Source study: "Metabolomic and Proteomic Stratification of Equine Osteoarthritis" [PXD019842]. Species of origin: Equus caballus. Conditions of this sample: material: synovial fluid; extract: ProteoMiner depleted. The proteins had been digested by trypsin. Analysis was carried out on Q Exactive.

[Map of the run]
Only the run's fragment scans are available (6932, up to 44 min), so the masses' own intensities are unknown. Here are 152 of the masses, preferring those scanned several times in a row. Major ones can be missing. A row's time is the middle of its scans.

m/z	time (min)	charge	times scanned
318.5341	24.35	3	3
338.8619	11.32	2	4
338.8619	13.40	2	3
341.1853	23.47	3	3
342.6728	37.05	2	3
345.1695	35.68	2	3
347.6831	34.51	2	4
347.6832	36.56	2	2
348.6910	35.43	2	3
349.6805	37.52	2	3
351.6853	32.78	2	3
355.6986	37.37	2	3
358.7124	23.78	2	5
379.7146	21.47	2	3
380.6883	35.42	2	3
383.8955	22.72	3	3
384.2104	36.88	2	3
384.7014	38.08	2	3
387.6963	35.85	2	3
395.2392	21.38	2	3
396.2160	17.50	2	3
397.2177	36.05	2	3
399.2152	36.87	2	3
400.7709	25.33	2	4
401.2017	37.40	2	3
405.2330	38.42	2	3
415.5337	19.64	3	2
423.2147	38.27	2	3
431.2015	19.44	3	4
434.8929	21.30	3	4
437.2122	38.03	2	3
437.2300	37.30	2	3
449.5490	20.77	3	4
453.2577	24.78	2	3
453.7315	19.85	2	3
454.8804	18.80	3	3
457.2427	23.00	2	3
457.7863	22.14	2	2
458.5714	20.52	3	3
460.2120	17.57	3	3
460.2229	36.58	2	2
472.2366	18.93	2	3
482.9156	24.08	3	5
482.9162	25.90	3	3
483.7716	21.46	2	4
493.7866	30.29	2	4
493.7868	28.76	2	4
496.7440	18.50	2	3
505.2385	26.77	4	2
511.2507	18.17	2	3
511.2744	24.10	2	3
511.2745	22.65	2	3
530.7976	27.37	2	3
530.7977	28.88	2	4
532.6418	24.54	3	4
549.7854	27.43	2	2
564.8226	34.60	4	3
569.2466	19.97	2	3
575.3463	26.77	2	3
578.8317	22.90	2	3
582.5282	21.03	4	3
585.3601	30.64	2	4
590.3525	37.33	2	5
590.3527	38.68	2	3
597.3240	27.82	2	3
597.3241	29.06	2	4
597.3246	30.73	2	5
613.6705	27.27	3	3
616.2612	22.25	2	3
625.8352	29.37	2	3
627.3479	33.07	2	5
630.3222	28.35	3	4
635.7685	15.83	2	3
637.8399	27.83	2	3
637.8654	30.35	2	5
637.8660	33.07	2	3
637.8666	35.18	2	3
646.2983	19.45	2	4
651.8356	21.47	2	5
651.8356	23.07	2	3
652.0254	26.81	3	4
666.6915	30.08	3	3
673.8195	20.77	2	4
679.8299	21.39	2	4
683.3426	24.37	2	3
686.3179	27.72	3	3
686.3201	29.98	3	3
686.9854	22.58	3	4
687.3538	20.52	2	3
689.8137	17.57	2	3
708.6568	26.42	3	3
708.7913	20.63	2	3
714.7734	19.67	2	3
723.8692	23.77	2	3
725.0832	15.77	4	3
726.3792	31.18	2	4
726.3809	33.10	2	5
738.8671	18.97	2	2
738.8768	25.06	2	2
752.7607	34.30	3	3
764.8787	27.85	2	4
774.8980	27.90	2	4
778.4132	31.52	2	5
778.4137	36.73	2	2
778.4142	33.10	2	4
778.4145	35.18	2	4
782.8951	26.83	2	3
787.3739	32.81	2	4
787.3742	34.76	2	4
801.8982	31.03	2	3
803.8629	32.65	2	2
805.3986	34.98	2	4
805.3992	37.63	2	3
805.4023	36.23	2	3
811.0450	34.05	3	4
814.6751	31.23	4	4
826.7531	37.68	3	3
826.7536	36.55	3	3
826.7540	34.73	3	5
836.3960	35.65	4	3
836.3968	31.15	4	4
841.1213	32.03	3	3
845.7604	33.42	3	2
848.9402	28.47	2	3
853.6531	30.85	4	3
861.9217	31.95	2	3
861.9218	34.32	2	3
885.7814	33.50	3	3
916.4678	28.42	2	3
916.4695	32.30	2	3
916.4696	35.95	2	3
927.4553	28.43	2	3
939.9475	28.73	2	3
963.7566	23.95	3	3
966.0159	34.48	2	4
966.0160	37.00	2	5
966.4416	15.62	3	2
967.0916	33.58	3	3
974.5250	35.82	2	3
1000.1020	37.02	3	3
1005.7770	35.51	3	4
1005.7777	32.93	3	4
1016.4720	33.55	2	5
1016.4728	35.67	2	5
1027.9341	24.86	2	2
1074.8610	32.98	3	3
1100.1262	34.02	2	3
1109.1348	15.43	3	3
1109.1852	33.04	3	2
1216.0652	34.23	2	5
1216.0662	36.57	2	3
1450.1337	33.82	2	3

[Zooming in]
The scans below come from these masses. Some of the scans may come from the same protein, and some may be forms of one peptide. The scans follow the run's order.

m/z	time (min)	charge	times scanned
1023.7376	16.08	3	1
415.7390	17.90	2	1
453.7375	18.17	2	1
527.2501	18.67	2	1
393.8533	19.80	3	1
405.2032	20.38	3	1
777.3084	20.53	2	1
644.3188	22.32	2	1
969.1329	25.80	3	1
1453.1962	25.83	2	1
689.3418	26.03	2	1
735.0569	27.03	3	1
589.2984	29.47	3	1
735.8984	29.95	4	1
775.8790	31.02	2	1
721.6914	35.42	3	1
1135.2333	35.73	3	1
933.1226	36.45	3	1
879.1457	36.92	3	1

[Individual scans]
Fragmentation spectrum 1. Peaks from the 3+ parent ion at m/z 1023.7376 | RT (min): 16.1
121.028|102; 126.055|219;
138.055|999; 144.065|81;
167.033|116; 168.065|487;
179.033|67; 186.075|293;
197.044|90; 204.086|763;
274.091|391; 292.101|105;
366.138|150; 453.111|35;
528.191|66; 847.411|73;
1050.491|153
Identified fragments: no assignments
Possible peptides: no reliable match

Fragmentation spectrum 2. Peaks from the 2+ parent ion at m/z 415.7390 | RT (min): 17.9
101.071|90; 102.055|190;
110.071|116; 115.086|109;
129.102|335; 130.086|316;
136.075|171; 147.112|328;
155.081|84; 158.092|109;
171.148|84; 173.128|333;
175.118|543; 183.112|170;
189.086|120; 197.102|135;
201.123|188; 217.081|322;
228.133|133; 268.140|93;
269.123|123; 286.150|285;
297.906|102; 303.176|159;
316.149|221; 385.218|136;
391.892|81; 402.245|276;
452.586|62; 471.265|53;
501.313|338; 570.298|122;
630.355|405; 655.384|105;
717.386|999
Identified fragments: y1 (175.118); y2 (303.176); y3 (402.245); y4 (501.313); y5 (630.355); y6 (717.386); b2 (201.123); y1-NH3 (158.092); y2-NH3 (286.150); y3-NH3 (385.218); b2-H2O (183.112); a2 (173.128); int(SE-CO) (189.086); int(SE) (217.081); int(VQ) (228.133); int(SEV) (316.149); Q immonium (101.071); E immonium (102.055)
Possible peptides: {"ISEVVQR": 0.99}
Source protein: Aldehyde dehydrogenase (ALDH3A1, A0A9L0RRF2)

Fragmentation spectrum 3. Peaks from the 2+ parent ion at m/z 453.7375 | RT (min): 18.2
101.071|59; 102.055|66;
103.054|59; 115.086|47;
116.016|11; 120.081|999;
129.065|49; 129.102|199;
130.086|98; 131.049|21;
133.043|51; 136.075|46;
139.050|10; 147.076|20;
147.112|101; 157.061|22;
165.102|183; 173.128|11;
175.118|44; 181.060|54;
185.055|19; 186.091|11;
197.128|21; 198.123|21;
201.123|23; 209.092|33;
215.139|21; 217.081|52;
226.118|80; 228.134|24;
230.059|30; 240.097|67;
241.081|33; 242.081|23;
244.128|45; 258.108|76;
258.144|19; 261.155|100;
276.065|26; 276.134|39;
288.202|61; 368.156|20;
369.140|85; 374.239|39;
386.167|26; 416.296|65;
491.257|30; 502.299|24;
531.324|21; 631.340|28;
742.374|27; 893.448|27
Identified fragments: y1 (147.112); y2 (261.155); y3 (374.239); y4 (502.299); y5 (631.340); b2 (276.134); y1-H2O (129.102); y1-NH3 (130.086); y2-NH3 (244.128); y6-NH3 (742.374); int(IN) (228.134); int(QE-H2O) (240.097); int(QE) (258.108); int(QEQ-H2O) (368.156); int(QEQ) (386.167); Q immonium (101.071); E immonium (102.055); F immonium (120.081)
Possible peptides: {"FQEQINK": 0.98}
Source protein: Guanylate binding protein family member 6 (GBP6, A0A3Q2LTG3)

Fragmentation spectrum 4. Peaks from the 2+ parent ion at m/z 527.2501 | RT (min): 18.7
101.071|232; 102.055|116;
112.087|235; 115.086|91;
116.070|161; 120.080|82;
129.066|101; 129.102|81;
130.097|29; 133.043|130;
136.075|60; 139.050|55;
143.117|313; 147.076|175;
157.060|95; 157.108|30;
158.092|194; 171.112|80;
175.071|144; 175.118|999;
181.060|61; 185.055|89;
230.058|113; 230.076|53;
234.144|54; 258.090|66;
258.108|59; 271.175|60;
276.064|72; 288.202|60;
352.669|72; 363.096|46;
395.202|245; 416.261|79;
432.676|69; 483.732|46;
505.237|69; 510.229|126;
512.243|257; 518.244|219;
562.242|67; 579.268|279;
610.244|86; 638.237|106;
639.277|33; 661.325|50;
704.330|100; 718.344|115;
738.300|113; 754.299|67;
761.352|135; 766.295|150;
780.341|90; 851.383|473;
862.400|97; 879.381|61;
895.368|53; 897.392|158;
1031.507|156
Identified fragments: y1 (175.118); y2 (288.202); y3 (416.261); y9^2 (483.732); b2 (175.071); b7 (638.237); b8 (766.295); b9 (879.381); y1-H2O (157.108); y1-NH3 (158.092); y2-NH3 (271.175); y6-NH3 (704.330); y6-NH3^2 (352.669); y7-NH3 (761.352); y8-NH3 (862.400); b2-H2O (157.060); b3-H2O (258.108); a2 (147.076); a7 (610.244); a8 (738.300); a9 (851.383); prec-H2O^2 (518.244); Q immonium (101.071); R-NH3 immonium (112.087)
Possible peptides: {"SSTGPGEQLR + a sodium ion in place of a proton (+21.982 Da) (site open)": 0.90}
Source protein: Cartilage oligomeric matrix protein (COMP, F6U3D3)

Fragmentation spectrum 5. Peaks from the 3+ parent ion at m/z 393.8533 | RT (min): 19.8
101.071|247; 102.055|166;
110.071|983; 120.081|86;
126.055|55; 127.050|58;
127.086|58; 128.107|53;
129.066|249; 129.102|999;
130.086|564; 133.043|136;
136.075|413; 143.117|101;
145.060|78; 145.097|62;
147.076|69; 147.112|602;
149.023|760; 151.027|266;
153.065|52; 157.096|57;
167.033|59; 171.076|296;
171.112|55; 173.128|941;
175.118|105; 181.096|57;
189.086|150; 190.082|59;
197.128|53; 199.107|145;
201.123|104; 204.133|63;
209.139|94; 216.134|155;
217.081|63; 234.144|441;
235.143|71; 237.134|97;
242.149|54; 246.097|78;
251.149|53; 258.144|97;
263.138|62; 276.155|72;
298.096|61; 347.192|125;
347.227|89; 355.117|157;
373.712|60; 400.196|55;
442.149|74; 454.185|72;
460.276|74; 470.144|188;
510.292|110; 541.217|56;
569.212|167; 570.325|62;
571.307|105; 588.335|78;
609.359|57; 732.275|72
Identified fragments: y1 (147.112); y2 (234.144); y3 (347.227); y4 (510.292); y5 (609.359); y6^2 (373.712); b2 (217.081); y1-H2O (129.102); y1-NH3 (130.086); y2-H2O (216.134); a2 (189.086); int(GC(+57.02)H) (355.117); int(HVY) (400.196); int(GC(+57.02)HV) (454.185); int(DGC(+57.02)H) (470.144); H immonium (110.071); C(cam) immonium (133.043); Y immonium (136.075)
Possible peptides: {"TDGC(+57.02)HVYLSK": 0.99}
Source protein: Adenylyl cyclase-associated protein (A0A9L0R5P4)

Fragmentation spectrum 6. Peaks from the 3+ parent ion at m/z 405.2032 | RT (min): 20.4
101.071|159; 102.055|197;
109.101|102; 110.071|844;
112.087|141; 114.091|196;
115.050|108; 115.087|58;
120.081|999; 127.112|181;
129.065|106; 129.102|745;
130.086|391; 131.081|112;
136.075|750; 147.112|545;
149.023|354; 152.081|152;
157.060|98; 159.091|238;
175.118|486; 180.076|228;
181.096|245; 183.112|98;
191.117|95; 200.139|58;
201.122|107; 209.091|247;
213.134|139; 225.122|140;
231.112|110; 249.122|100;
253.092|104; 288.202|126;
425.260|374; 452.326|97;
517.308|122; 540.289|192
Identified fragments: no assignments
Possible peptides: unidentified

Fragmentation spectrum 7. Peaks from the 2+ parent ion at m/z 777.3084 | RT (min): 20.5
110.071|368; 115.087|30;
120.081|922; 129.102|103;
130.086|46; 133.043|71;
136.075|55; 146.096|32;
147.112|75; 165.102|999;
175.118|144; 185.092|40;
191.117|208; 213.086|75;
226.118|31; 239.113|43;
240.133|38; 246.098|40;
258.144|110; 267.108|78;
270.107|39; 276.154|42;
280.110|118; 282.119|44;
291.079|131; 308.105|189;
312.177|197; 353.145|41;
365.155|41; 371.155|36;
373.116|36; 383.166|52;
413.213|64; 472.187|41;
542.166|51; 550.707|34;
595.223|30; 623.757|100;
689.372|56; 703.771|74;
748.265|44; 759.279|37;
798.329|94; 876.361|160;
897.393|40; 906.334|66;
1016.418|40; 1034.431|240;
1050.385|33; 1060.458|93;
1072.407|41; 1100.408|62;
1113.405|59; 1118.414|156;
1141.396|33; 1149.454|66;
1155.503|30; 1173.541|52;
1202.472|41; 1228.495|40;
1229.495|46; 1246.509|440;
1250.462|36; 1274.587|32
Identified fragments: no assignments
Possible peptides: not identified

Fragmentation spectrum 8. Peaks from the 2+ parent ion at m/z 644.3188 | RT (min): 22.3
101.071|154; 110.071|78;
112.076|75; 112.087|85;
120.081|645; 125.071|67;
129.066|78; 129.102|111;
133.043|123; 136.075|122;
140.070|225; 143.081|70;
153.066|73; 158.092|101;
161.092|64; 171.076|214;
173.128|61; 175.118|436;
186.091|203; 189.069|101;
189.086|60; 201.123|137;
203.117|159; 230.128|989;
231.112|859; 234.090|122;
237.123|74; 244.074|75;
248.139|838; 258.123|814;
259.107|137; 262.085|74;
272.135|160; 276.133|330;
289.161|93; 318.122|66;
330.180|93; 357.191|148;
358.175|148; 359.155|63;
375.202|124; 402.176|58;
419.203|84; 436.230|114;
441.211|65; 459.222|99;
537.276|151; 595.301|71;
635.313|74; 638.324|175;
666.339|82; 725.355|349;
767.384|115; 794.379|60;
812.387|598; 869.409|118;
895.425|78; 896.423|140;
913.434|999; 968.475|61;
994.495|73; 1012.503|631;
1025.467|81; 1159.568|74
Identified fragments: y1 (175.118); y2 (289.161); y3 (436.230); y4 (537.276); y5 (638.324); y6 (725.355); y7 (812.387); y8 (913.434); y9 (1012.503); y10 (1159.568); b2 (276.133); b3 (375.202); y1-NH3 (158.092); y2-NH3 (272.135); y3-NH3 (419.203); y7-H2O (794.379); y8-H2O (895.425); y9-H2O (994.495); b2-H2O (258.123); b2-NH3 (259.107); b3-H2O (357.191); b3-NH3 (358.175); b4-NH3 (459.222); a1 (101.071); a2 (248.139); prec-H2O^2 (635.313); int(TS-CO) (161.092); int(TS-H2O) (171.076); int(VT-CO) (173.128); int(TS) (189.086); int(VT) (201.123); R-NH3 immonium (112.087); F immonium (120.081)
Possible peptides: {"QFVTSSTTFNR": 0.99}
Source protein: Fibrinogen alpha chain (FGA, A0A3Q2HTG2)
Looks chimeric with: C(+57.02)TEETAFIC(+57.02)R [z=2] - b2 (262.085); y4 (595.301); y5 (666.339); y6 (767.384); y7 (896.423); y8 (1025.467)

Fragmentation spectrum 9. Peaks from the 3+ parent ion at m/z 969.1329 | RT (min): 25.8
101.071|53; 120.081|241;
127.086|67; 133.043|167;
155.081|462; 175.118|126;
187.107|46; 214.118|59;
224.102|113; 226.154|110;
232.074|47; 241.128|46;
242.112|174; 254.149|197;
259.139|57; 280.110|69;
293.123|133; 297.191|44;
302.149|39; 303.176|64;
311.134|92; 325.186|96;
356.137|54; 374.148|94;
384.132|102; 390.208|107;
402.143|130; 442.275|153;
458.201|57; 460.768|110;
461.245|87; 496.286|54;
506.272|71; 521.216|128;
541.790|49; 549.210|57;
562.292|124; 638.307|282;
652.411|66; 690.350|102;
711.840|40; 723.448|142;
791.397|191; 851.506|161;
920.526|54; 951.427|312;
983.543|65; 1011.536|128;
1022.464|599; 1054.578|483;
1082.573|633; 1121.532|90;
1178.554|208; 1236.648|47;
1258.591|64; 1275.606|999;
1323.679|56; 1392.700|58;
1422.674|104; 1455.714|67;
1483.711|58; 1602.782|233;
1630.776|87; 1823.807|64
Identified fragments: y1 (175.118); y3 (303.176); y4 (390.208); y5 (461.245); y6 (562.292); y7 (690.350); y8 (791.397); y9 (951.427); y10 (1022.464); y11 (1121.532); y12 (1178.554); y13 (1275.606); y13^2 (638.307); y14 (1422.674); y14^2 (711.840); y18 (1823.807); b2 (187.107); b4 (442.275); b6 (652.411); b7 (723.448); b8 (851.506); b9 (1011.536); b9^2 (506.272); b10 (1082.573); b10^2 (541.790); b12 (1236.648); b13 (1323.679); b14 (1483.711); b15 (1630.776); b24^2 (1258.591); a9 (983.543); a10 (1054.578); a14 (1455.714); a15 (1602.782); int(PG-CO) (127.086); int(PG) (155.081); int(PGS-H2O) (224.102); int(C(+57.02)A) (232.074); int(PGS) (242.112); int(PGV) (254.149); int(FPG) (302.149); int(PGVA) (325.186); int(PGSC(+57.02)) (402.143); int(PGSC(+57.02)F) (549.210); Q immonium (101.071); F immonium (120.081); C(cam) immonium (133.043)
Possible peptides: {"VSVRPLAQC(+57.02)APGSC(+57.02)FPGVAC(+57.02)TQTASGAR": 0.99}
Source protein: Cartilage oligomeric matrix protein (COMP, F6U3D3)

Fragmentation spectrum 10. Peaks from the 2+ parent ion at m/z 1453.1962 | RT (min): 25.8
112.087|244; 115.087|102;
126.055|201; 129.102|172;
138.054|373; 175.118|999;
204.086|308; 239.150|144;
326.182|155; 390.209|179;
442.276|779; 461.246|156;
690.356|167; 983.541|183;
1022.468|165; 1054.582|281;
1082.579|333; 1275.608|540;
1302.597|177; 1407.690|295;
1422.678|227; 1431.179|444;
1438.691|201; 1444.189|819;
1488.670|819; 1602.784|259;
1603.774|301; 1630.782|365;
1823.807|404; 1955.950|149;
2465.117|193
Same neutral mass as scan 9, in a different charge state and at about the same time. The peaks in common include scan 9's y1, y4, y5, y7, y10, y13, y14 and y18.
Identified fragments: y1 (175.118); y4 (390.209); y5 (461.246); y7 (690.356); y10 (1022.468); y13 (1275.608); y14 (1422.678); y18 (1823.807); b4 (442.276); b10 (1082.579); b15 (1630.782); a10 (1054.582); a15 (1602.784); prec-H2O^2 (1444.189); R-NH3 immonium (112.087); a15 iso1 (1603.774)
Possible peptides: {"VSVRPLAQC(+57.02)APGSC(+57.02)FPGVAC(+57.02)TQTASGAR": 0.90}
Source protein: Cartilage oligomeric matrix protein (COMP, F6U3D3)

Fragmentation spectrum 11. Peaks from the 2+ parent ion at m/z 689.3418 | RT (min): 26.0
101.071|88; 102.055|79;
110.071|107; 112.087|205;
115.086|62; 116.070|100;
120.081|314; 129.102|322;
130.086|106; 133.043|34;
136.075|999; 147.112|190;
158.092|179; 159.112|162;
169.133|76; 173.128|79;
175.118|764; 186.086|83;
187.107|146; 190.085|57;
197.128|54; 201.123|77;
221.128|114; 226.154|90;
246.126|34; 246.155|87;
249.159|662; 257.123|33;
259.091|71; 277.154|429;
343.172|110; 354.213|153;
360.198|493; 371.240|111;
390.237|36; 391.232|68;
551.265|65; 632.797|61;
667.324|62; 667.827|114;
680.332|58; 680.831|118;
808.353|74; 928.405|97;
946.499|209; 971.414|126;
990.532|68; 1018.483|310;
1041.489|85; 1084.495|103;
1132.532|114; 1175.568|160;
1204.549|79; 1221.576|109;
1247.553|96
Identified fragments: y1 (175.118); y2 (246.155); y3 (360.198); y9^2 (551.265); y10^2 (632.797); b2 (277.154); b3 (390.237); b8 (1018.483); b9 (1132.532); y1-NH3 (158.092); y3-NH3 (343.172); y7-NH3 (808.353); y8-NH3 (971.414); y9-NH3 (1084.495); y10-NH3 (1247.553); a2 (249.159); prec-H2O^2 (680.332); prec-NH3^2 (680.831); int(NA) (186.086); R-NH3 immonium (112.087); Y immonium (136.075)
Possible peptides: {"IYLYTLNDNAR plus a sodium ion in place of a proton (+21.982 Da), site not determined": 0.90}
Source protein: Fibronectin (FN1, Q28377)

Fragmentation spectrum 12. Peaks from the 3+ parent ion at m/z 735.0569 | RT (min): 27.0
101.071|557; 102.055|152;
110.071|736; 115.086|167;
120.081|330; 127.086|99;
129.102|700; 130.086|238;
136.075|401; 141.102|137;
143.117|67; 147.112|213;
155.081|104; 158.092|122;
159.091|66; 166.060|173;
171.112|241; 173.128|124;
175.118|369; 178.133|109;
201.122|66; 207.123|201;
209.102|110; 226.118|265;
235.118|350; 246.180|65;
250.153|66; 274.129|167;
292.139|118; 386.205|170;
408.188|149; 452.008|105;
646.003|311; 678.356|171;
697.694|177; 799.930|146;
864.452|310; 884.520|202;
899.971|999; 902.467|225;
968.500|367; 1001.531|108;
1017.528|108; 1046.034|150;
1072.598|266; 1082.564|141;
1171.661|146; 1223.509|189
Identified fragments: y1 (175.118); y8 (902.467); y9 (1001.531); y14^2 (799.930); y15^2 (864.452); y16^2 (899.971); y17^2 (968.500); y17^3 (646.003); y18^3 (678.356); b2 (171.112); y1-NH3 (158.092); b3-H2O (250.153); a2 (143.117); int(GPH) (292.139); Q immonium (101.071); E immonium (102.055); H immonium (110.071)
Possible peptides: {"LGPHAEELRAQVSAQAEQLR": 0.90}
Source protein: Apolipoprotein A-IV (APOA4, A0A5F5PEE6)

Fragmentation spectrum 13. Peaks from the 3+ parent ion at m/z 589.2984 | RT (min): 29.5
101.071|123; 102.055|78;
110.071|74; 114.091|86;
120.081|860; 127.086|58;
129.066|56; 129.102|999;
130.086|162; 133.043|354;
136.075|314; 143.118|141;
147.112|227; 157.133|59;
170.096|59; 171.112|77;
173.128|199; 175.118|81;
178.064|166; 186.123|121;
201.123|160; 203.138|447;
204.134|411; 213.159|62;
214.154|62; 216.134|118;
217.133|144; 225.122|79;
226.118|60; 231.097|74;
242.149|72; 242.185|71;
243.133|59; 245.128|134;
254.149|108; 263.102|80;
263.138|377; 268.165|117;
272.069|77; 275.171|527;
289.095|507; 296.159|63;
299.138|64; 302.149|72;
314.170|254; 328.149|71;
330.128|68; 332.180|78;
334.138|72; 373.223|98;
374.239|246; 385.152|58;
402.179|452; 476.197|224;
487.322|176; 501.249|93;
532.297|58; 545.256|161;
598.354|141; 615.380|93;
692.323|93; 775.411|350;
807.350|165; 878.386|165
Identified fragments: y1 (147.112); y2 (204.134); y3 (275.171); y4 (374.239); y5 (487.322); y6 (615.380); y7 (775.411); b2 (216.134); b5 (545.256); b6 (692.323); b7 (807.350); b8 (878.386); y1-H2O (129.102); y1-NH3 (130.086); y2-H2O (186.123); y6-NH3 (598.354); b3-NH3 (328.149); int(EEA) (330.128); int(AFD) (334.138); int(IC(+57.02)Q) (402.179); int(C(+57.02)QLV) (501.249); Q immonium (101.071); E immonium (102.055); F immonium (120.081); C(cam) immonium (133.043)
Possible peptides: {"SKEEAFDAIC(+57.02)QLVAGK": 0.99}
Source protein: Tubulin polymerization-promoting protein family member 3 (TPPP3, A0A9L0T629)

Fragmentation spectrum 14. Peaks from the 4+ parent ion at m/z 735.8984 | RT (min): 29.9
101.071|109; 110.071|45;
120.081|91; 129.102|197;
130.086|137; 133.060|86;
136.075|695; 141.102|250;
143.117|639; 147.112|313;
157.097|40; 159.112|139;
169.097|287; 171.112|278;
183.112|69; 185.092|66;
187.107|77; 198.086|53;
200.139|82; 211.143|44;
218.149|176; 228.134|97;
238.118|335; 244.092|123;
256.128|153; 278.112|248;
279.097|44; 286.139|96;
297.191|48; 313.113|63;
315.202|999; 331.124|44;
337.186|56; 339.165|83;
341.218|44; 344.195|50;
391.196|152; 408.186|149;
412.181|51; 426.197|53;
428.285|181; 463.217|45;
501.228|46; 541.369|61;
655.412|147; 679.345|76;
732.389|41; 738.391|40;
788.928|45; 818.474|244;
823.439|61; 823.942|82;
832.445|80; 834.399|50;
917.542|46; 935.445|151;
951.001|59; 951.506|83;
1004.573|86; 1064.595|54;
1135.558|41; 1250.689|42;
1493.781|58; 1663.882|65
Identified fragments: no assignments
Possible peptides: unknown

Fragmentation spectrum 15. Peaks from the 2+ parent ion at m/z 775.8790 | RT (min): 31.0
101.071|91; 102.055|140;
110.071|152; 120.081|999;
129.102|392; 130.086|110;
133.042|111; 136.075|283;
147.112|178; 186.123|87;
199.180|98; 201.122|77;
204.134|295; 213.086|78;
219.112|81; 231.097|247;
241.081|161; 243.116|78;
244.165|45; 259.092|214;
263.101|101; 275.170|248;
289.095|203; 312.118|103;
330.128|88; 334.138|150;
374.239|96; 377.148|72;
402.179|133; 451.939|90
Relative to scan 13, this peptide measures about 215.13 Da lighter. The peaks in common include scan 13's y1, y2, y3 and y4. Moved by the same mass: that scan's b5 to 330.128 (b3 here).
Identified fragments: y1 (147.112); y2 (204.134); y3 (275.170); y4 (374.239); b2 (259.092); b3 (330.128); y1-H2O (129.102); y1-NH3 (130.086); y2-H2O (186.123); b2-H2O (241.081); b3-H2O (312.118); a1 (102.055); a2 (231.097); int(AF) (219.112); int(FD) (263.101); int(C(+57.02)Q) (289.095); int(AFD) (334.138); int(IC(+57.02)Q) (402.179); Q immonium (101.071); F immonium (120.081); C(cam) immonium (133.042)
Possible peptides: {"EEAFDAIC(+57.02)QLVAGK": 0.90}
Source protein: Tubulin polymerization-promoting protein family member 3 (TPPP3, A0A9L0T629)

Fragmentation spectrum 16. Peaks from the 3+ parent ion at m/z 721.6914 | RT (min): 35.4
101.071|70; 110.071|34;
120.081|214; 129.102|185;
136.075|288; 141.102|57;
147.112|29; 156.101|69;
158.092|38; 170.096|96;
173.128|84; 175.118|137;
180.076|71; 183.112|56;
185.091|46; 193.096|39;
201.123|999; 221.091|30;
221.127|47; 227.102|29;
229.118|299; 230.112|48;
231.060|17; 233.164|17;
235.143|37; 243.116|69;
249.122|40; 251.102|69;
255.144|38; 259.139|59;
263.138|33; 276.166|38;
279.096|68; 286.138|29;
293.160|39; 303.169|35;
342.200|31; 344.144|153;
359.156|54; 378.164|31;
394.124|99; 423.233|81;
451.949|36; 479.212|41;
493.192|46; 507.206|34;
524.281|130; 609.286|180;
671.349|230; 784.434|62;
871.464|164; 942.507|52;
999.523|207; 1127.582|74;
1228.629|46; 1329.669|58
Identified fragments: y1 (175.118); y2 (276.166); y3 (423.233); y4 (524.281); y5 (671.349); y6 (784.434); y7 (871.464); y8 (942.507); y9 (999.523); y10 (1127.582); y11 (1228.629); y12 (1329.669); b2 (229.118); b3 (342.200); y1-NH3 (158.092); y2-NH3 (259.139); a2 (201.123); int(FT-CO) (221.127); int(TQ) (230.112); int(DD) (231.060); int(YV-CO) (235.143); int(FT) (249.122); int(DY-CO) (251.102); int(YV) (263.138); int(DY) (279.096); int(LDD) (344.144); int(DYV) (378.164); int(DDY) (394.124); int(DYVT) (479.212); int(DDYV) (493.192); int(LDDY) (507.206); Q immonium (101.071); F immonium (120.081); Y immonium (136.075)
Possible peptides: {"DILDDYVTTQGASLFTFTR": 0.99}
Source protein: Plasminogen (PLG, A0A9L0SQ87)

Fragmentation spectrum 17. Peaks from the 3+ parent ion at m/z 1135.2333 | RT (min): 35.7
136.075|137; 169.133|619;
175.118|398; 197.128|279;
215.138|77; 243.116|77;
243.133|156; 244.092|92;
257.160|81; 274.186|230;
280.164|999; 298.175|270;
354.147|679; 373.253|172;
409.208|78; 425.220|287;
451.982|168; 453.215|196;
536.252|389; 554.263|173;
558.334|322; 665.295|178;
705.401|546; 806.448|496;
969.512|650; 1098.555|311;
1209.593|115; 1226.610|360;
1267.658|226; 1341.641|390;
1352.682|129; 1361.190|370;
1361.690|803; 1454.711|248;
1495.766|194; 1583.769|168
Identified fragments: y1 (175.118); y2 (274.186); y3 (373.253); y5 (558.334); y6 (705.401); y7 (806.448); y8 (969.512); y9 (1098.555); y10 (1226.610); y11 (1341.641); y12 (1454.711); y13 (1583.769); y24^2 (1361.190); b3 (354.147); b4 (453.215); b5 (554.263); y2-NH3 (257.160); y10-NH3 (1209.593); y24-NH3^2 (1352.682); b5-H2O (536.252); b6-H2O (665.295); a4 (425.220); int(PV-CO) (169.133); int(PV) (197.128); int(LE-CO) (215.138); int(LE) (243.133); int(EN) (244.092); int(PVT-H2O) (280.164); int(PVT) (298.175); Y immonium (136.075); y24^2 iso1 (1361.690)
Possible peptides: {"C(+39.99)LPVTEPENGRLISSALELDQEYTFGQVVR": 0.70}
Source protein: Complement factor H (CFH, F7E3H8), if the peptide is right

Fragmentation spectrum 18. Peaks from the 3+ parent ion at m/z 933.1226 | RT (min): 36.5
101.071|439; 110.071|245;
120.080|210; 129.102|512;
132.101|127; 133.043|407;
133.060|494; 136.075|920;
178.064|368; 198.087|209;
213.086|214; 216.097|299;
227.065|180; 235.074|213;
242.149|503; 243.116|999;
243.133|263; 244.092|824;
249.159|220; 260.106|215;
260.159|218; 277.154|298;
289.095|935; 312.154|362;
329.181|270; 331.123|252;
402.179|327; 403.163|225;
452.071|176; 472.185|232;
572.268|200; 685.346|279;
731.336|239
Identified fragments: y1 (132.101); y2 (260.159); y6 (731.336); b2 (244.092); b3 (331.123); b5 (572.268); b6 (685.346); y2-H2O (242.149); y2-NH3 (243.133); y3-H2O (402.179); y3-NH3 (403.163); b2-NH3 (227.065); a2 (216.097); int(PDV) (312.154); int(SQL) (329.181); int(PDVC(+57.02)) (472.185); Q immonium (101.071); C(cam) immonium (133.043); Y immonium (136.075)
Possible peptides: {"DQSQLLYLVC(+57.02)QLYQGEKPDVC(+57.02)QL": 0.90}
Source protein: Gamma-interferon-inducible lysosomal thiol reductase (IFI30, F7BN14)

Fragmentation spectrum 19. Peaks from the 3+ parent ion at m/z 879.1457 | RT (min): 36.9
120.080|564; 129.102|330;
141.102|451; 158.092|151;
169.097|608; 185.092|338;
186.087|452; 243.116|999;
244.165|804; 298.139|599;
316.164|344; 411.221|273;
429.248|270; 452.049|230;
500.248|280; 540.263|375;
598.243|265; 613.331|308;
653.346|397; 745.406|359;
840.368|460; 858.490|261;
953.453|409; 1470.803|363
Identified fragments: y2 (244.165); y7 (745.406); y8 (858.490); y14 (1470.803); b2 (186.087); b6 (598.243); b8 (840.368); b9 (953.453); y1-H2O (129.102); a2 (158.092); int(PA-CO) (141.102); int(PA) (169.097); int(PS) (185.092); int(PAE) (298.139); int(PAF) (316.164); int(PAEL) (411.221); int(PAFI) (429.248); int(PSPAF) (500.248); int(PAELE) (540.263); int(PSPAFI) (613.331); int(PAELEL) (653.346); F immonium (120.080)
Possible peptides: {"NADPAELELIVPSPAFILTAESLPK": 0.90}
Source protein: Collagen alpha-3(VI) chain (COL6A3, A0A5F5PTP6)

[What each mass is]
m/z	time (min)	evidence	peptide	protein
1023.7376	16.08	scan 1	unknown	-
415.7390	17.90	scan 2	ISEVVQR	ALDH3A1
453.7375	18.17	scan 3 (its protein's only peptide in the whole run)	FQEQINK	GBP6 (rests on one peptide)
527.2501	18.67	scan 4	SSTGPGEQLR + a sodium ion in place of a proton (+21.982 Da) (site open)	COMP
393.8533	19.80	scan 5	TDGC(+57.02)HVYLSK	Adenylyl cyclase-associated protein (A0A9L0R5P4)
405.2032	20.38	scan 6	unknown	-
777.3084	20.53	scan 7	unknown	-
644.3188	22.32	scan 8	QFVTSSTTFNR	FGA
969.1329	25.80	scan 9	VSVRPLAQC(+57.02)APGSC(+57.02)FPGVAC(+57.02)TQTASGAR	COMP
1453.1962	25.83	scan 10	VSVRPLAQC(+57.02)APGSC(+57.02)FPGVAC(+57.02)TQTASGAR	COMP
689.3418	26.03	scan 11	IYLYTLNDNAR plus a sodium ion in place of a proton (+21.982 Da), site not determined	FN1
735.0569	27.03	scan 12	LGPHAEELRAQVSAQAEQLR	APOA4
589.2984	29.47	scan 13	SKEEAFDAIC(+57.02)QLVAGK	TPPP3
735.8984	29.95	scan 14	unknown	-
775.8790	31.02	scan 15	EEAFDAIC(+57.02)QLVAGK	TPPP3
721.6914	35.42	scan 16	DILDDYVTTQGASLFTFTR	PLG
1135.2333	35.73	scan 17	C(+39.99)LPVTEPENGRLISSALELDQEYTFGQVVR (uncertain)	CFH, if the peptide is right
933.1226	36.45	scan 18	DQSQLLYLVC(+57.02)QLYQGEKPDVC(+57.02)QL	IFI30
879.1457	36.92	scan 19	NADPAELELIVPSPAFILTAESLPK	COL6A3

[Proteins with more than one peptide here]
- Scans 4, 9 and 10: 2 peptides of Cartilage oligomeric matrix protein (COMP, F6U3D3). These scans cover residues 87-114 and 646-655 of its 761 residues.
- Scans 13 and 15: 2 peptides of Tubulin polymerization-promoting protein family member 3 (TPPP3, A0A9L0T629). These scans cover residues 145-160 of its 230 residues.